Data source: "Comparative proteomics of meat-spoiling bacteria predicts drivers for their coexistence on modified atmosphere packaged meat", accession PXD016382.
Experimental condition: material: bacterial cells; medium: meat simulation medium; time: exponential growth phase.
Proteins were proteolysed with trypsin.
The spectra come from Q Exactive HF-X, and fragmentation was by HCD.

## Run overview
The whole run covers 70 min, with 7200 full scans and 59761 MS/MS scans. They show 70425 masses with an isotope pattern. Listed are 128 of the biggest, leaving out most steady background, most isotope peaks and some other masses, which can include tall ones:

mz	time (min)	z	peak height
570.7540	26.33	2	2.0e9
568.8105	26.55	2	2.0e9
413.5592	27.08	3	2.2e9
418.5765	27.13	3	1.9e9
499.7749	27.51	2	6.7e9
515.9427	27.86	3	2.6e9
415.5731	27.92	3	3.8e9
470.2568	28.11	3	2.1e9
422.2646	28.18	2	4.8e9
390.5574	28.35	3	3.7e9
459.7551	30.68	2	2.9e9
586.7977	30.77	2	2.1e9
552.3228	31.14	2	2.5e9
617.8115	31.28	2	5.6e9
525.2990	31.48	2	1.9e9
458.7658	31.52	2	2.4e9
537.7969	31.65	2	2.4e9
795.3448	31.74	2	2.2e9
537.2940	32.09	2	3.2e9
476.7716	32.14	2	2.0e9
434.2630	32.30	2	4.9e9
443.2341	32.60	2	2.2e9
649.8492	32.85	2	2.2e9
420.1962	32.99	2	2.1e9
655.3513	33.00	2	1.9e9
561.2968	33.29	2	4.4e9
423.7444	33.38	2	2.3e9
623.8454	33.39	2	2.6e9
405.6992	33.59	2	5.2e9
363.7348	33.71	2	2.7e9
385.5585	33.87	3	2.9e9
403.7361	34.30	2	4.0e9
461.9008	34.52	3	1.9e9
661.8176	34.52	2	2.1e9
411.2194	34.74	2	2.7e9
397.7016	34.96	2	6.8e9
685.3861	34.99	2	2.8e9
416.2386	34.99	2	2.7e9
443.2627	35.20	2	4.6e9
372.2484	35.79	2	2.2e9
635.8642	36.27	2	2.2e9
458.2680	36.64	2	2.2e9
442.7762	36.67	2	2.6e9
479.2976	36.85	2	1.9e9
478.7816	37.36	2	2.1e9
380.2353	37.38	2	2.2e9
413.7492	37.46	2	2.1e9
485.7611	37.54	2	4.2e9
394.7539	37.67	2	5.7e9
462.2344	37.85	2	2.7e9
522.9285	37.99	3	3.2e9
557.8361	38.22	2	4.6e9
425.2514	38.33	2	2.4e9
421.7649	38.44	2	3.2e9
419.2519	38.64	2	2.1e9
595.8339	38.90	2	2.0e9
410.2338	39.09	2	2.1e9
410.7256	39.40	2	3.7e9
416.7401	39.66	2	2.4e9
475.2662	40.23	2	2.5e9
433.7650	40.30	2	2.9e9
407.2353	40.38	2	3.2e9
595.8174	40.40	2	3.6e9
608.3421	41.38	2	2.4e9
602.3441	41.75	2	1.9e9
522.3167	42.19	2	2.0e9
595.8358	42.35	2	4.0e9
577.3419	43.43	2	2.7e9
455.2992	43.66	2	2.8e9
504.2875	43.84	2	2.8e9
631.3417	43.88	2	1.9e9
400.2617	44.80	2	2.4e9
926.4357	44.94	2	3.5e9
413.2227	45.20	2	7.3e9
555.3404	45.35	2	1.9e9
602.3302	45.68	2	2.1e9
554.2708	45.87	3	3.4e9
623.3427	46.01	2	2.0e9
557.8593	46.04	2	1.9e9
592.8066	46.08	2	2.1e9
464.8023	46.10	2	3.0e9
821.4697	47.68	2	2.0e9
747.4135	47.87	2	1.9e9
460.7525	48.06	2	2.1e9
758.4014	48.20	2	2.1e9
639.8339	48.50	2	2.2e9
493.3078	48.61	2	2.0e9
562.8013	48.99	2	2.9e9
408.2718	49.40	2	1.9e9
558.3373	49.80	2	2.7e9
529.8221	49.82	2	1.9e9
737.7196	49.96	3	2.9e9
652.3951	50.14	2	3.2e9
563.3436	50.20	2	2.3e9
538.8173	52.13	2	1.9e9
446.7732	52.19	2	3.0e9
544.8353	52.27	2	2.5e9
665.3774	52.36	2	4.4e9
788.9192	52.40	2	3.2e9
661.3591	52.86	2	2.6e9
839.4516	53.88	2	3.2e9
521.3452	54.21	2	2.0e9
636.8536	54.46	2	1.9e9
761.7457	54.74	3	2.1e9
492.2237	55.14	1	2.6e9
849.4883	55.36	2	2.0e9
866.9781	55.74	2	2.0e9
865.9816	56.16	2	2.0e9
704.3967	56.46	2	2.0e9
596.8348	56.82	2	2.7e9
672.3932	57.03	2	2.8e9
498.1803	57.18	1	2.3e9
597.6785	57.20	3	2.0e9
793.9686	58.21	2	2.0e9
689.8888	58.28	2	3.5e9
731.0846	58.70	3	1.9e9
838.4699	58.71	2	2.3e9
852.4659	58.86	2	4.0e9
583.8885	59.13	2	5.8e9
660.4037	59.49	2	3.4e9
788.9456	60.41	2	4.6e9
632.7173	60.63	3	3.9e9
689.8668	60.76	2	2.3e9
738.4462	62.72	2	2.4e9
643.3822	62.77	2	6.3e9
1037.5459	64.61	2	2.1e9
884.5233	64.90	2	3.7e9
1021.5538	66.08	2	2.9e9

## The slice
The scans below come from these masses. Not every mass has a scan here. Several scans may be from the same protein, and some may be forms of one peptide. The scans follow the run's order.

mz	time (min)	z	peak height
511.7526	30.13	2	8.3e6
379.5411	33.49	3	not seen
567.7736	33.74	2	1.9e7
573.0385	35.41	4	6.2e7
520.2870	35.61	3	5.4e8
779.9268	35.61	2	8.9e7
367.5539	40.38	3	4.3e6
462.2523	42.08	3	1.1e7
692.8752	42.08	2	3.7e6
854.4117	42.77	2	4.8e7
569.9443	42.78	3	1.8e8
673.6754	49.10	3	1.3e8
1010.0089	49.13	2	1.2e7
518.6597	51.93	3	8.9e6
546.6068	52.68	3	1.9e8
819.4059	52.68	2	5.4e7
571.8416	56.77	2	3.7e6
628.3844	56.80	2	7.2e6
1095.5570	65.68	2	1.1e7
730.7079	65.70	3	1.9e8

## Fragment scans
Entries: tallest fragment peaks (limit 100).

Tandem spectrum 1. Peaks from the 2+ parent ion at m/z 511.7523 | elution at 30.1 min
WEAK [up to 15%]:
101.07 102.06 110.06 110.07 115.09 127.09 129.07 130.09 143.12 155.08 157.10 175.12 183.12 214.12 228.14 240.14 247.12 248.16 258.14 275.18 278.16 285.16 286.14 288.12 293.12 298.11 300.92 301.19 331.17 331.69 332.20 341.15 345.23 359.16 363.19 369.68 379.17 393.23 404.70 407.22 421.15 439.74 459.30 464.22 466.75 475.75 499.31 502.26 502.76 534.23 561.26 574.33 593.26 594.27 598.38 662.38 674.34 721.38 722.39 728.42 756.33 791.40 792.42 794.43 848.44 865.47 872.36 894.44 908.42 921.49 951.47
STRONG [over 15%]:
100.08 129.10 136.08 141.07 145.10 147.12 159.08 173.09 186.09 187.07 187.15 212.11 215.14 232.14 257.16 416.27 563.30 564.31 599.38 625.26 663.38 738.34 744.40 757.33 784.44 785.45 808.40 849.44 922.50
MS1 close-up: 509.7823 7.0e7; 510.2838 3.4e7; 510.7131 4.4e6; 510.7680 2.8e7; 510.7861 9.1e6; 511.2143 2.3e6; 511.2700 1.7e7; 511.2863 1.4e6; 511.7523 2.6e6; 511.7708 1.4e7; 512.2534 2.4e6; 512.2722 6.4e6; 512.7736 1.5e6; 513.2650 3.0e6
Fragment matches:
y1	147.12
y2	248.16
y3	363.19
y5	625.26
y6	738.34
y6++	369.68
y8	894.44
y9	951.47
b2	129.07
b3	186.09
b4	285.16
y1-H2O	129.10
y1-NH3	130.09
y5-CH4SO	561.26
y6-CH4SO	674.34
b8-H2O	757.33
a2	101.07
a4	257.16
Assignment: AGGVLDM(+15.99)DTK (90%)
Probable co-eluting peptide: TLSM(+15.99)DAIQK (2+, m/z 511.77): b2 215.14, y2 275.18, y4 459.30, y5 574.33, y7 808.40, y8 921.49

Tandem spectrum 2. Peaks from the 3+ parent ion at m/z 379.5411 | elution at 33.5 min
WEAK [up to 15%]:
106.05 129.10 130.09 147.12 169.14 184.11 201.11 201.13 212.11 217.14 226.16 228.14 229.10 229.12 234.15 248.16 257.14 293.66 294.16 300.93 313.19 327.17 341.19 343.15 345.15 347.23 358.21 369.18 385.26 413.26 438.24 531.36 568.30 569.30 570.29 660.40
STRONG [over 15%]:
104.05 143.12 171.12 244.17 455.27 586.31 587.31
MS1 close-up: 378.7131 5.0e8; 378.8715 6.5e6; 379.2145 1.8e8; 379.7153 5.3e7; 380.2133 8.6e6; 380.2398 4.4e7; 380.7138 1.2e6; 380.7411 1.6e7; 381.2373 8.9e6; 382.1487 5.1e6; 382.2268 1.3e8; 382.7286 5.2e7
Fragment matches: -
Assignment: none found

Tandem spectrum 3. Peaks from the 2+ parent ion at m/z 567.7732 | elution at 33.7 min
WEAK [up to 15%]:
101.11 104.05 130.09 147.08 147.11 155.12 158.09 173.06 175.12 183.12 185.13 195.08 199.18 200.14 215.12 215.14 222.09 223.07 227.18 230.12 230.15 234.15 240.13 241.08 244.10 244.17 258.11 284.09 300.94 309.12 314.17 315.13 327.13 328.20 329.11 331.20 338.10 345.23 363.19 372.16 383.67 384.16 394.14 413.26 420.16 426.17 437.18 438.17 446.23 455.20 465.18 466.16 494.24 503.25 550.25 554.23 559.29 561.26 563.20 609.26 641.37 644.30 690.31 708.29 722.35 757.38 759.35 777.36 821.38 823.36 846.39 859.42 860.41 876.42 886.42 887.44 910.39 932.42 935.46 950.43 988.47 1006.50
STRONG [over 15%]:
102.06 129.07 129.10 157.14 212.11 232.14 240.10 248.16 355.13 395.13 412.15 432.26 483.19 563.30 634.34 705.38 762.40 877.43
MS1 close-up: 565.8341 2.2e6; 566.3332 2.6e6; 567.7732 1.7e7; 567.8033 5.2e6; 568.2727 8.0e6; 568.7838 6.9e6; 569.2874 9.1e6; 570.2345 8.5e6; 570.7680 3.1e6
Fragment matches:
y1	175.12
y2	232.14
y3	345.23
y4	432.26
y5	563.30
y6	634.34
y7	705.38
y8	762.40
y9	877.43
y10++	503.25
b2	258.11
y1-NH3	158.09
y2-NH3	215.12
y3-NH3	328.20
y9-H2O	859.42
y9-NH3	860.41
y10-NH3	988.47
y10-H2O++	494.24
b2-H2O	240.10
b3-H2O	355.13
b4-H2O	412.15
b5-H2O	483.19
b6-H2O	554.23
a1	102.06
a2	230.12
int(GA)	129.07
int(N(+0.98)G)	173.06
int(QN(+0.98))	244.10
int(N(+0.98)GAA)	315.13
imm M	104.05
Assignment: EQN(+0.98)GAAMSLGR (99%)

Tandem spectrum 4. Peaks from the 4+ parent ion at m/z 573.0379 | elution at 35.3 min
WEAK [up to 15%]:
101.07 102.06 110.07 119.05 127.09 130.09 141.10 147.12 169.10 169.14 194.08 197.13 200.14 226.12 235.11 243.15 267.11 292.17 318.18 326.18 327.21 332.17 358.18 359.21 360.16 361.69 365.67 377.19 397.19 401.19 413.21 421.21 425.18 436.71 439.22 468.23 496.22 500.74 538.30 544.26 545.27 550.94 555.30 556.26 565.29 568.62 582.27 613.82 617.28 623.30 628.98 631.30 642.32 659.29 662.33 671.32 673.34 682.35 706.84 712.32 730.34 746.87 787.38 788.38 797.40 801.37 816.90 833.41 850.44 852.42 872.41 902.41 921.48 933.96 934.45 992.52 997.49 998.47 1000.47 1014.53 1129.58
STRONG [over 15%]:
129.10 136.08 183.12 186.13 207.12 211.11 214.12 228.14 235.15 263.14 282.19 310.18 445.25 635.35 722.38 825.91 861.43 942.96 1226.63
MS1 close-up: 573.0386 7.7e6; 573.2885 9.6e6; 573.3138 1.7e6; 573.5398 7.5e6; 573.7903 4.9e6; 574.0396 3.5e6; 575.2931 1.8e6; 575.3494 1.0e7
Fragment matches:
y1	147.12
y6	730.34
y6++	365.67
y7	801.37
y7++	401.19
y8	872.41
y8++	436.71
y9	1000.47
y9++	500.74
y14++	816.90
b19++	998.47
y1-NH3	130.09
y6-H2O	712.32
y10-H2O++	556.26
imm Y	136.08
Assignment: GLQPFGGIRM(+15.99)SEQAAESYGFK (75%); else none of these (25%)

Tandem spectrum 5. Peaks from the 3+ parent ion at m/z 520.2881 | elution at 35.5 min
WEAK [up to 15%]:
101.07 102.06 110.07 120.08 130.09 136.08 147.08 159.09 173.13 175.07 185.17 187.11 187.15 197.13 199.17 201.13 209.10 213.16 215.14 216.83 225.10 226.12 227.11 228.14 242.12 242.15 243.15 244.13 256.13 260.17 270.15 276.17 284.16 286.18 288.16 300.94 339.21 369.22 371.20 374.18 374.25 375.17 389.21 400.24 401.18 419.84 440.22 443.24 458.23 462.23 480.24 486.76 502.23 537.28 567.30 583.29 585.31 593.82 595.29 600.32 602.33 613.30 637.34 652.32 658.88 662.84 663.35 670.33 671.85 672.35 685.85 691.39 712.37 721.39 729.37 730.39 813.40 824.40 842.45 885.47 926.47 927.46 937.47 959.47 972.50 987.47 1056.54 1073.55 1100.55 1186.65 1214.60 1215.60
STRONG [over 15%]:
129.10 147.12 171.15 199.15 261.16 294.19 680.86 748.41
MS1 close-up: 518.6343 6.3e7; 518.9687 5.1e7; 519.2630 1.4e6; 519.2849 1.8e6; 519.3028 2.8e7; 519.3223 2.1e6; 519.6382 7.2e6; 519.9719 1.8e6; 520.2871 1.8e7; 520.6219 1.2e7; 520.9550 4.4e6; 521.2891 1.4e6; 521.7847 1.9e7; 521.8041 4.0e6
Fragment matches:
y1	147.12
y2	261.16
y3	374.25
y6	691.39
y7	748.41
y8	885.47
y8++	443.24
y9	972.50
y9++	486.76
y10	1073.55
y10++	537.28
y11	1186.65
y11++	593.82
y12++	637.34
y13++	680.86
y14++	730.39
b2	199.15
b3	286.18
y1-H2O	129.10
y1-NH3	130.09
y2-H2O	243.15
y2-NH3	244.13
y11-NH3++	585.31
y13-H2O++	671.85
y13-NH3++	672.35
y14-H2O++	721.39
a2	171.15
int(SS-CO)	147.08
int(SI-CO)	173.13
int(SS)	175.07
int(VS)	187.11
int(IT-CO)	187.15
int(IT-H2O)	197.13
int(SI)	201.13
int(IT)	215.14
int(SH)	225.10
int(LN)	228.14
int(SSI-H2O)	270.15
int(SSI)	288.16
int(GPGY)	375.17
int(SSIT)	389.21
imm H	110.07
imm Y	136.08
Assignment: VVSSITSHGPGYLNK (99%)

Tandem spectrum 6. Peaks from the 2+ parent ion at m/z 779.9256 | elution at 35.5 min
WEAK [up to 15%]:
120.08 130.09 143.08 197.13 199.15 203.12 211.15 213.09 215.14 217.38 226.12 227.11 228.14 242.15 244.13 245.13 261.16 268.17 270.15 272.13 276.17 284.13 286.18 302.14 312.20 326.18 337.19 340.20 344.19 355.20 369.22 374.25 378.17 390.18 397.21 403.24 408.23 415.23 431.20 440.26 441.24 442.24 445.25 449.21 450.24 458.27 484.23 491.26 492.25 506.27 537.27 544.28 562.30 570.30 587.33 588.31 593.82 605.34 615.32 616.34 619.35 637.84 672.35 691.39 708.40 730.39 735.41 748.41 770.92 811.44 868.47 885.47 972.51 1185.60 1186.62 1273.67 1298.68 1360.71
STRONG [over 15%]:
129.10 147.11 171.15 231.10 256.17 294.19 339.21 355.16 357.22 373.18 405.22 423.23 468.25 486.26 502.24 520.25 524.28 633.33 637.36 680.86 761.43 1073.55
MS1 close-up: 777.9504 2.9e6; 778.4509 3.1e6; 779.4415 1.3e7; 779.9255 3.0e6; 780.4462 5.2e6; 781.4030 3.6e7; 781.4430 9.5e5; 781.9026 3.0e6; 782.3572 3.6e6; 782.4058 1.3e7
Same neutral mass as scan 5, in a different charge state and at about the same time. Recurring here: scan 5's y8, y9, y10, y10++, y11, y11++, y13++ and y14++.
Fragment matches:
y1	147.11
y2	261.16
y3	374.25
y6	691.39
y7	748.41
y8	885.47
y9	972.51
y10	1073.55
y10++	537.27
y11	1186.62
y11++	593.82
y12	1273.67
y13	1360.71
y13++	680.86
y14++	730.39
b2	199.15
b3	286.18
b8	811.44
b9	868.47
b12	1185.60
b13	1298.68
y1-H2O	129.10
y1-NH3	130.09
y2-NH3	244.13
y3-NH3	357.22
y13-NH3++	672.35
b3-H2O	268.17
b4-H2O	355.20
b8-H2O++	397.21
a2	171.15
parent-H2O++	770.92
Assignment: VVSSITSHGPGYLNK (99%)

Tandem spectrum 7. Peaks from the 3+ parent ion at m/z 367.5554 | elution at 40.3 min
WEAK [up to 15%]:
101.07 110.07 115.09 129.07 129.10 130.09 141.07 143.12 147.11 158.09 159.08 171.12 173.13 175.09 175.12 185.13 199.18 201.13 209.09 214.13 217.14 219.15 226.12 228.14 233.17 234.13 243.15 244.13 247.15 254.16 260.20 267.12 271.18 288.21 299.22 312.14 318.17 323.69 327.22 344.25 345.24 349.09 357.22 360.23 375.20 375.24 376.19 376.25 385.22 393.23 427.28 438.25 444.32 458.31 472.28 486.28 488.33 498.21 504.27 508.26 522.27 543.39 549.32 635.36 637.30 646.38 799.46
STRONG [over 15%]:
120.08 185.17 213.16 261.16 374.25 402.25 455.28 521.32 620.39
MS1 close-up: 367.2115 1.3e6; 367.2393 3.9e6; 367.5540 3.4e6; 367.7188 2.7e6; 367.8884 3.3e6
Fragment matches:
y1	175.12
y2	288.21
y4	402.25
y5	549.32
y6	646.38
y6++	323.69
b2	214.13
b3	327.22
b4	455.28
b4++	228.14
y1-NH3	158.09
y2-NH3	271.18
y4-NH3	385.22
b4-NH3	438.25
a3	299.22
a4	427.28
int(LQPF)	486.28
imm Q	101.07
imm F	120.08
Assignment: RGLQPFGGIR (99%)

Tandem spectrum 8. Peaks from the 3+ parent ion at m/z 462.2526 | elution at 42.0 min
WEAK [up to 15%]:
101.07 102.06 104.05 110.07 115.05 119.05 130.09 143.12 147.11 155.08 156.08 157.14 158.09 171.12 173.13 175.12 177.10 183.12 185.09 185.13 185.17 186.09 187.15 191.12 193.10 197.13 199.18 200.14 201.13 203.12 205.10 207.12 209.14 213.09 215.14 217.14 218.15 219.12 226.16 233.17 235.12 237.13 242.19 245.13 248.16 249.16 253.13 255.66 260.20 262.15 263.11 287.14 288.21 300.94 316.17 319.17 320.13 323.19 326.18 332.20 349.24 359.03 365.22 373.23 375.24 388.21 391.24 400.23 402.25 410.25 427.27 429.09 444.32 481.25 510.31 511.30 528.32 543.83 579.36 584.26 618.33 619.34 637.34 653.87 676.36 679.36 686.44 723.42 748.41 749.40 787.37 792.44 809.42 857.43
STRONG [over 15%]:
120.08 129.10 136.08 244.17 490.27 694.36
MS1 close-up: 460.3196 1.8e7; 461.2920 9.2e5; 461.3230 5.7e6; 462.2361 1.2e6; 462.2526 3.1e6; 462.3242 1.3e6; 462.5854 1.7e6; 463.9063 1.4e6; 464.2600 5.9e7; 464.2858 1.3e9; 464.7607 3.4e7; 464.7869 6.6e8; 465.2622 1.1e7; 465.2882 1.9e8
Fragment matches:
y1	175.12
y2	262.15
y3	375.24
y4	490.27
y5	637.34
y5++	319.17
y6	694.36
y7	857.43
b2	242.19
b4	427.27
b5	528.32
b7	748.41
y1-NH3	158.09
y2-NH3	245.13
y6-H2O	676.36
b4-NH3	410.25
b5-H2O	510.31
b5-H2O++	255.66
int(GQT)	287.14
int(GFD)	320.13
int(LGQT)	400.23
imm Q	101.07
imm F	120.08
imm Y	136.08
Assignment: KLGQTYGFDISR (99%)

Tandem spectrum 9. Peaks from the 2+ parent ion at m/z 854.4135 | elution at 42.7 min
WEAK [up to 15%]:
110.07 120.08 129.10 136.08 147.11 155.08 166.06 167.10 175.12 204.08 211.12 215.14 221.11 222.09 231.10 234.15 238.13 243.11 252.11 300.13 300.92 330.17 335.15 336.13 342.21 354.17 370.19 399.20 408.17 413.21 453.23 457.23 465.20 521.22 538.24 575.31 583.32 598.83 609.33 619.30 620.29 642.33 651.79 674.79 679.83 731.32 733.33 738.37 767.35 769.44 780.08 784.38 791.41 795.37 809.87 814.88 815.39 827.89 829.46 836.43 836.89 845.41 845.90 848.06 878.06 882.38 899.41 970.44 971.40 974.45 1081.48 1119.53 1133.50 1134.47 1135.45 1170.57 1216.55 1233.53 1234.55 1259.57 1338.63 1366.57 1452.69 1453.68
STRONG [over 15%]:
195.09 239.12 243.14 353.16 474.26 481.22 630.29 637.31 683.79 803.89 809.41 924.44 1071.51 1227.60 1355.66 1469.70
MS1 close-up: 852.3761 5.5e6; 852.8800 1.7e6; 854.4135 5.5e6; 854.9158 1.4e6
Fragment matches:
y1	175.12
y4	474.26
y5	575.31
y6	738.37
y7	809.41
y8	924.44
y9	1071.51
y10	1170.57
y11	1227.60
y12	1355.66
y13	1469.70
y14++	803.89
b2	239.12
b3	353.16
b4	481.22
b5	538.24
b6	637.31
b7	784.38
b8	899.41
b11	1234.55
b14++	767.35
y4-NH3	457.23
y12-NH3	1338.63
y13-NH3	1452.69
y14-NH3++	795.37
b2-H2O	221.11
b3-H2O	335.15
b3-NH3	336.13
b5-NH3	521.22
b6-H2O	619.30
b6-NH3	620.29
b8-NH3	882.38
b11-H2O	1216.55
a2	211.12
a4	453.23
parent-H2O++	845.41
parent-NH3++	845.90
int(NQ)	243.11
int(HN)	252.11
int(NQG)	300.13
int(NQGV)	399.20
imm H	110.07
imm F	120.08
imm Y	136.08
Assignment: THNQGVFDAYTPAMR (99%)

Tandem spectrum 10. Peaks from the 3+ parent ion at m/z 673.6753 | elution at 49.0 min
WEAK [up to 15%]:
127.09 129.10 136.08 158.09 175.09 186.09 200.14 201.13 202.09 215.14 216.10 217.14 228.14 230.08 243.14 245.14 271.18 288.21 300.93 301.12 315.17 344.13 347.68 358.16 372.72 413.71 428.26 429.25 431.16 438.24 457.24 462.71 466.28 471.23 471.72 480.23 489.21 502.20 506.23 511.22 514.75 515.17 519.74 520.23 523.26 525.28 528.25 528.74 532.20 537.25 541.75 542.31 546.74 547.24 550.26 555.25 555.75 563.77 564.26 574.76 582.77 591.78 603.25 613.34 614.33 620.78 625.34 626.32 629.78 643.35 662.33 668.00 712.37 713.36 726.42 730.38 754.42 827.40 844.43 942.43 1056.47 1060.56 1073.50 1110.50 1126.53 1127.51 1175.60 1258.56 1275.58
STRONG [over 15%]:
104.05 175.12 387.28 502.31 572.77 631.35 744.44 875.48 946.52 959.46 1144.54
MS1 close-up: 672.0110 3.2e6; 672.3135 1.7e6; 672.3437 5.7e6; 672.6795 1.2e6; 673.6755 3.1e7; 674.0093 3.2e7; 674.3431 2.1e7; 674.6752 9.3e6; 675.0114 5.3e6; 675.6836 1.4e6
Fragment matches:
y1	175.12
y2	288.21
y3	387.28
y4	502.31
y5	631.35
y6	744.44
y6++	372.72
y7	875.48
y7++	438.24
y8	946.52
y9	1060.56
b2	200.14
b3	315.17
b4	428.26
b5	542.31
b6	643.35
b7	730.38
b8	844.43
b9	959.46
b9++	480.23
b10	1073.50
b10++	537.25
b11	1144.54
b11++	572.77
b12	1275.58
y1-NH3	158.09
y2-NH3	271.18
y5-H2O	613.34
y6-H2O	726.42
b5-NH3	525.28
b6-H2O	625.34
b6-NH3	626.32
b7-H2O	712.37
b7-NH3	713.36
b8-NH3	827.40
b8-H2O++	413.71
b9-NH3	942.43
b9-H2O++	471.23
b9-NH3++	471.72
b10-NH3	1056.47
b10-H2O++	528.25
b10-NH3++	528.74
b11-H2O	1126.53
b11-NH3	1127.51
b11-H2O++	563.77
b11-NH3++	564.26
b12-NH3	1258.56
b12-NH3++	629.78
parent-NH3+++	668.00
int(NA)	186.09
int(SN)	202.09
int(LE-CO)	215.14
int(NT)	216.10
int(ML-CO)	217.14
int(LN)	228.14
int(ND)	230.08
int(LE)	243.14
int(ML)	245.14
int(DNA)	301.12
int(NDN)	344.13
int(LED)	358.16
int(SNDN)	431.16
int(LEDV)	457.24
int(MLED)	489.21
imm M	104.05
Assignment: KADLNTSNDNAMLEDVIR (99%)

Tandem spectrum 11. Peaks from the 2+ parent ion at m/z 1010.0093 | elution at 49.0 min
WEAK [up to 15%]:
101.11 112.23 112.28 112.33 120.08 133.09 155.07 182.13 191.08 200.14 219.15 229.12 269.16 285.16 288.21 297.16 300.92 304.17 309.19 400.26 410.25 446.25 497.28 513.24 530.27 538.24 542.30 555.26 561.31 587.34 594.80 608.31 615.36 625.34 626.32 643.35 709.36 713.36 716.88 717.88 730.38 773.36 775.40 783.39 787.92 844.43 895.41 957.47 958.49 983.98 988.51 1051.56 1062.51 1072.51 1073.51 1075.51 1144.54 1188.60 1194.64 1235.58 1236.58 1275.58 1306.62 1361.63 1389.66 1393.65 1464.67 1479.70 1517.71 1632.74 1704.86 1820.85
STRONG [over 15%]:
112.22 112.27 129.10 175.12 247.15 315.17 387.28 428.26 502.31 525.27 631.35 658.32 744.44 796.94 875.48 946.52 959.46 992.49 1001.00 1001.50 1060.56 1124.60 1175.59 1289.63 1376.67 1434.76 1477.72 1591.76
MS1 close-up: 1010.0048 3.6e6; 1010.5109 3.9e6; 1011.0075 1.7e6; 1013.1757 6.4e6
The same neutral mass as scan 10, in a different charge state and at about the same time. Recurring here: that scan's y2, y3, y4, y5, y6, y7, y8 and y9.
Fragment matches:
y1	175.12
y2	288.21
y3	387.28
y4	502.31
y5	631.35
y6	744.44
y7	875.48
y8	946.52
y9	1060.56
y10	1175.59
y11	1289.63
y12	1376.67
y13	1477.72
y14	1591.76
y15	1704.86
b2	200.14
b3	315.17
b4	428.26
b5	542.30
b6	643.35
b7	730.38
b8	844.43
b9	959.46
b10	1073.51
b11	1144.54
b12	1275.58
b14	1517.71
b15	1632.74
b2-H2O	182.13
b3-H2O	297.16
b4-H2O	410.25
b5-NH3	525.27
b6-H2O	625.34
b6-NH3	626.32
b7-NH3	713.36
a1	101.11
a4	400.26
a6	615.36
parent-H2O++	1001.00
parent-NH3++	1001.50
int(DL)	229.12
Assignment: KADLNTSNDNAMLEDVIR (99%)

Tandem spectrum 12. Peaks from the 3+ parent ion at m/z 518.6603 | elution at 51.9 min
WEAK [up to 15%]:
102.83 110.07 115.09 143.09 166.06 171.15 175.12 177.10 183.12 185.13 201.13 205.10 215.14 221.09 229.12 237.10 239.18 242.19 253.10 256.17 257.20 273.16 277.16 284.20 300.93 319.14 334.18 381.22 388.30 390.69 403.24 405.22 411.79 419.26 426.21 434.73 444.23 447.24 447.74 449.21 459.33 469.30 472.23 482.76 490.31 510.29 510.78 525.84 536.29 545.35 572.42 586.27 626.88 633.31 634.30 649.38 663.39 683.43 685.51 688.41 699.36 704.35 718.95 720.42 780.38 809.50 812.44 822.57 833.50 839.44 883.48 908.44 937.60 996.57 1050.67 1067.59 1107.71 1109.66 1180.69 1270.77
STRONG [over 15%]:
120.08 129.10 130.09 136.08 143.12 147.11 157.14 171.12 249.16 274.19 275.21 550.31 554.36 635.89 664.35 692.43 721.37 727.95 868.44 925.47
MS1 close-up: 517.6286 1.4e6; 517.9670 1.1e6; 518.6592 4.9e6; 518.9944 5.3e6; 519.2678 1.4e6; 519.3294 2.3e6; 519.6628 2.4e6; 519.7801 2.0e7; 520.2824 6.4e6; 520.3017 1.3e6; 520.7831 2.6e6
Fragment matches:
y1	147.11
y2	275.21
y3	388.30
y4	459.33
y5	572.42
y6	685.51
y7	822.57
y7++	411.79
y8	937.60
y8++	469.30
y9	1050.67
y9++	525.84
y10	1107.71
y10++	554.36
y11	1270.77
y11++	635.89
y12++	692.43
y13++	727.95
b2	171.12
b3	284.20
y1-H2O	129.10
y1-NH3	130.09
y2-H2O	257.20
y10-H2O++	545.35
y11-H2O++	626.88
y12-H2O++	683.43
y13-H2O++	718.95
a2	143.12
int(AL-CO)	157.14
int(AL)	185.13
int(ID-CO)	201.13
int(YG)	221.09
int(ID)	229.12
int(LK)	242.19
int(LY-CO)	249.16
int(DH)	253.10
int(LY)	277.16
int(LYG)	334.18
int(ALYG)	405.22
int(YGID)	449.21
imm H	110.07
imm Y	136.08
Assignment: VALYGIDHLIALKK (99%)

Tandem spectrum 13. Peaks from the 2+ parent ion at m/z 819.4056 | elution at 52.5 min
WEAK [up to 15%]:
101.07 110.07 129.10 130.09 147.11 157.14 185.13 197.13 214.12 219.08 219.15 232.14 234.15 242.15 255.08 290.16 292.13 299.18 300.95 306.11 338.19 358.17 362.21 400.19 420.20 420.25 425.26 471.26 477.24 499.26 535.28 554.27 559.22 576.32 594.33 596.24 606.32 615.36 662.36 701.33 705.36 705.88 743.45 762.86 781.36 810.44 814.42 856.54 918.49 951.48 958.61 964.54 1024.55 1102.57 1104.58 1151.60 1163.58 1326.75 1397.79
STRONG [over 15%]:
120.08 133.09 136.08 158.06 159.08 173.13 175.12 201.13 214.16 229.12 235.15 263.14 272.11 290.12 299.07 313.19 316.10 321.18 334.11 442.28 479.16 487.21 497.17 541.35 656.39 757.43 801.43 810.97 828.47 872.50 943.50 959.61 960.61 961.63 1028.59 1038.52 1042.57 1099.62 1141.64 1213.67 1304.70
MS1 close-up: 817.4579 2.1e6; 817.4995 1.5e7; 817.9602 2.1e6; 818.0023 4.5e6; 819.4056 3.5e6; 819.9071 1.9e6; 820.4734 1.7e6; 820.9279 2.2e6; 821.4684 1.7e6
Fragment matches:
y1	175.12
y2	338.19
y4	554.27
y5	701.33
y6	814.42
y7	951.48
y8	1038.52
y9	1151.60
y11++	705.36
y12++	762.86
b2	229.12
b3	358.17
b4	487.21
a2	201.13
imm H	110.07
imm F	120.08
imm Y	136.08
Assignment: IDEEISHIFSEYR (90%)
Probable co-eluting peptide: QIALNAGVEGAVIVER (2+, m/z 819.97): b2 242.15, b3 313.19, y7 743.45, y8 872.50, b11 1024.55, y10 1028.59, y11 1099.62, y12 1213.67, y13 1326.75, y14 1397.79

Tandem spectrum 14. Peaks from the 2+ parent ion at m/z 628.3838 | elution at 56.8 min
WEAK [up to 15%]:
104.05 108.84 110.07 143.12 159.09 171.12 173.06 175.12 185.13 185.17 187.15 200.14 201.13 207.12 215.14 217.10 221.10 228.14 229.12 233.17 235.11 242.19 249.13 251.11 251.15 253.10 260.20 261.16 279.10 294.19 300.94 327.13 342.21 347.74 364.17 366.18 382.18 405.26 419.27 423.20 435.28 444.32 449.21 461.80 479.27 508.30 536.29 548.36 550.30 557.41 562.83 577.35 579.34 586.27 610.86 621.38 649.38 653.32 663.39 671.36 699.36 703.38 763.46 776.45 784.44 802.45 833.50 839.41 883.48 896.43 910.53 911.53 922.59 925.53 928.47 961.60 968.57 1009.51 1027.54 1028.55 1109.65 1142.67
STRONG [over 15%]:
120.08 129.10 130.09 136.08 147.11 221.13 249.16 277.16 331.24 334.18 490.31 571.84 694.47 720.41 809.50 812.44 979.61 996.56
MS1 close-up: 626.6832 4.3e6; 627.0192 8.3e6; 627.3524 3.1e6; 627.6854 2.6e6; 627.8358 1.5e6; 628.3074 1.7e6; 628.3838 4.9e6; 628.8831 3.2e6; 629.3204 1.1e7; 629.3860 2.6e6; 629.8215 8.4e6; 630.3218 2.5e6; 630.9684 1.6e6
Against scan 12, the neutral mass is about 298.21 Da lighter. Shared peaks include scan 12's y1. Shifted by that mass, divided by the ion's charge: scan 12's y10 to 809.50 (y7 here), y10++ to 405.26 (y7++ here).
Fragment matches:
y1	147.11
y2	260.20
y3	331.24
y4	444.32
y5	557.41
y6	694.47
y6++	347.74
y7	809.50
y7++	405.26
y8	922.59
y8++	461.80
y9	979.61
y9++	490.31
y10	1142.67
y10++	571.84
b2	277.16
b3	334.18
b6	699.36
b7	812.44
b8	925.53
b9	996.56
b10	1109.65
y1-H2O	129.10
y1-NH3	130.09
y2-H2O	242.19
y9-H2O	961.60
y10-H2O++	562.83
a2	249.16
a6	671.36
a7	784.44
a9	968.57
int(GI-CO)	143.12
int(GI)	171.12
int(IA)	185.13
int(ID-CO)	201.13
int(YG)	221.10
int(ID)	229.12
int(HL)	251.15
int(DH)	253.10
int(IDH)	366.18
int(GIDH)	423.20
int(HLIA)	435.28
int(YGID)	449.21
int(IDHL)	479.27
imm H	110.07
imm Y	136.08
Assignment: LYGIDHLIALK (99%)

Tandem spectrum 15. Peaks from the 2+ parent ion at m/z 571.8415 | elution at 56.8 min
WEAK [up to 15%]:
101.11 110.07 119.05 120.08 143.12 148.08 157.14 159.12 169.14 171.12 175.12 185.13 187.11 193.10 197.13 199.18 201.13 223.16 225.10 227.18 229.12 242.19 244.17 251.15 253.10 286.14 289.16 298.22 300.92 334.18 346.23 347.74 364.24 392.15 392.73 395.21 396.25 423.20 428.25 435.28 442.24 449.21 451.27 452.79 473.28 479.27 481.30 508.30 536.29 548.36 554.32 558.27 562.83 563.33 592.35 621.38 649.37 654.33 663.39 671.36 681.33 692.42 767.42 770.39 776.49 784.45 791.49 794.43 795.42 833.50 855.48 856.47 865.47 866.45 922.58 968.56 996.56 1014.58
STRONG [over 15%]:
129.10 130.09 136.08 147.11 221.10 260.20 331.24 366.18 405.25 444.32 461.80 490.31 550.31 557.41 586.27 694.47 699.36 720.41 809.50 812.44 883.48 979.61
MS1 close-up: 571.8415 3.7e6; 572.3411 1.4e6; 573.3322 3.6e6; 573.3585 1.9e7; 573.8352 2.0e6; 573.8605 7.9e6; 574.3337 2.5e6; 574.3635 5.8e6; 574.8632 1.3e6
Against scan 14, this peptide measures about 113.08 Da lighter. The two peak together, so the shorter may have broken off the longer in the ion source. Recurring here: that scan's y6, y6++, y7, y7++, y8, y8++, y9 and y9++. Moved by the same mass: that scan's b3 to 221.10 (b2 here), b6 to 586.27 (b5 here), b7 to 699.36 (b6 here), b8 to 812.44 (b7 here), b9 to 883.48 (b8 here).
Fragment matches:
y1	147.11
y2	260.20
y3	331.24
y4	444.32
y5	557.41
y6	694.47
y6++	347.74
y7	809.50
y7++	405.25
y8	922.58
y8++	461.80
y9	979.61
y9++	490.31
b2	221.10
b3	334.18
b4	449.21
b5	586.27
b6	699.36
b7	812.44
b8	883.48
b8++	442.24
b9	996.56
y1-H2O	129.10
y1-NH3	130.09
y2-H2O	242.19
y7-H2O	791.49
y7-H2O++	396.25
y8-H2O++	452.79
y9-H2O++	481.30
b7-H2O	794.43
b8-H2O	865.47
a2	193.10
a5	558.27
a6	671.36
a7	784.45
a8	855.48
a9	968.56
parent-H2O++	562.83
parent-NH3++	563.33
int(GI-CO)	143.12
int(IA-CO)	157.14
int(GI)	171.12
int(IA)	185.13
int(LI-CO)	199.18
int(ID-CO)	201.13
int(HL-CO)	223.16
int(DH-CO)	225.10
int(LI)	227.18
int(ID)	229.12
int(HL)	251.15
int(DH)	253.10
int(GID)	286.14
int(LIA)	298.22
int(HLI)	364.24
int(IDH)	366.18
int(GIDH)	423.20
int(HLIA)	435.28
int(IDHL)	479.27
imm K	101.11
imm H	110.07
imm Y	136.08
Assignment: YGIDHLIALK (99%)

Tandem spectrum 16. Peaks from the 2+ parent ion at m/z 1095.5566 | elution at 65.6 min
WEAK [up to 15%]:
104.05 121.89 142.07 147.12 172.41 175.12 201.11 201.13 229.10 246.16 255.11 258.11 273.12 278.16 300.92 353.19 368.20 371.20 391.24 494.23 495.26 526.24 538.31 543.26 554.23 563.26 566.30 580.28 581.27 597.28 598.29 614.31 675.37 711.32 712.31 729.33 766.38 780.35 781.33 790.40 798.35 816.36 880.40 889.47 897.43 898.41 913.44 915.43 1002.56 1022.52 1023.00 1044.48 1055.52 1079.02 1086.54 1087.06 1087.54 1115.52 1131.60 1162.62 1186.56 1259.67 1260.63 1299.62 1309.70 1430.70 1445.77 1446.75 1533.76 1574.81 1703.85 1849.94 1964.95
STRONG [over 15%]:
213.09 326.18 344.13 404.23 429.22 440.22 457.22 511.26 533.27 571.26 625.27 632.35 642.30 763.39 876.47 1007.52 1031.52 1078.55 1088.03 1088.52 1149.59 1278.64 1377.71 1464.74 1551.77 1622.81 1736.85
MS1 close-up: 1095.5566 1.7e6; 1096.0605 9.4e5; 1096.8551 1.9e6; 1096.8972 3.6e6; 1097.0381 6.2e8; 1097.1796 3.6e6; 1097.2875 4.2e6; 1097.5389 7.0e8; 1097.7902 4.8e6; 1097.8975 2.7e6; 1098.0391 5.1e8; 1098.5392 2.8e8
Fragment matches:
y1	147.12
y2	278.16
y3	391.24
y4	538.31
y5	675.37
y6	790.40
y7	889.47
y8	1002.56
y9	1131.60
y9++	566.30
y10	1259.67
y12	1445.77
y13	1574.81
y14	1703.85
b3	273.12
b18++	1022.52
b3-H2O	255.11
b4-H2O	368.20
b6-H2O	598.29
b9-H2O	913.44
parent-H2O++	1086.54
parent-NH3++	1087.06
imm M	104.05
Assignment: NGTLTEESVQEIVDHFIMK (90%)

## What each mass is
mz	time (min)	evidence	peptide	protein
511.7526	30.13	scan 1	AGGVLDM(+15.99)DTK	pflB
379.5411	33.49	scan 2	no label	-
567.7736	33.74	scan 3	EQN(+0.98)GAAMSLGR	pflB
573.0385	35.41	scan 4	GLQPFGGIRM(+15.99)SEQAAESYGFK (uncertain)	pflB, if the peptide is right
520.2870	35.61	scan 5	VVSSITSHGPGYLNK	pflB
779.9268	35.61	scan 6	VVSSITSHGPGYLNK	pflB
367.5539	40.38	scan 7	RGLQPFGGIR	pflB
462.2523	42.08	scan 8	KLGQTYGFDISR	pflB
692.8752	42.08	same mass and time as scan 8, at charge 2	KLGQTYGFDISR	pflB
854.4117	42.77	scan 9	THNQGVFDAYTPAMR	pflB
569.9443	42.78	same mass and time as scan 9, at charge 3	THNQGVFDAYTPAMR	pflB
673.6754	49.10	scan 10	KADLNTSNDNAMLEDVIR	pflB
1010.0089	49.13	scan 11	KADLNTSNDNAMLEDVIR	pflB
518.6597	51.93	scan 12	VALYGIDHLIALKK	pflB
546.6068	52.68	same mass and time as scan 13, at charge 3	IDEEISHIFSEYR	pflB
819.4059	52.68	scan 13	IDEEISHIFSEYR	pflB
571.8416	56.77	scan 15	YGIDHLIALK	pflB
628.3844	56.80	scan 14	LYGIDHLIALK	pflB
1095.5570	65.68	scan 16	NGTLTEESVQEIVDHFIMK	pflB
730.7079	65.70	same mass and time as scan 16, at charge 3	NGTLTEESVQEIVDHFIMK	pflB

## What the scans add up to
- Scans 1, 3, 5, 6, 7, 8, 9, 10, 11, 12, 13, 14, 15 and 16: 12 peptides of Formate acetyltransferase (pflB, A0A2X0QM41). These scans cover residues 73-97, 113-122, 135-147, 149-163, 190-220, 237-248, 270-280 and 295-313 of its 755 residues. Scan 4 may belong here too.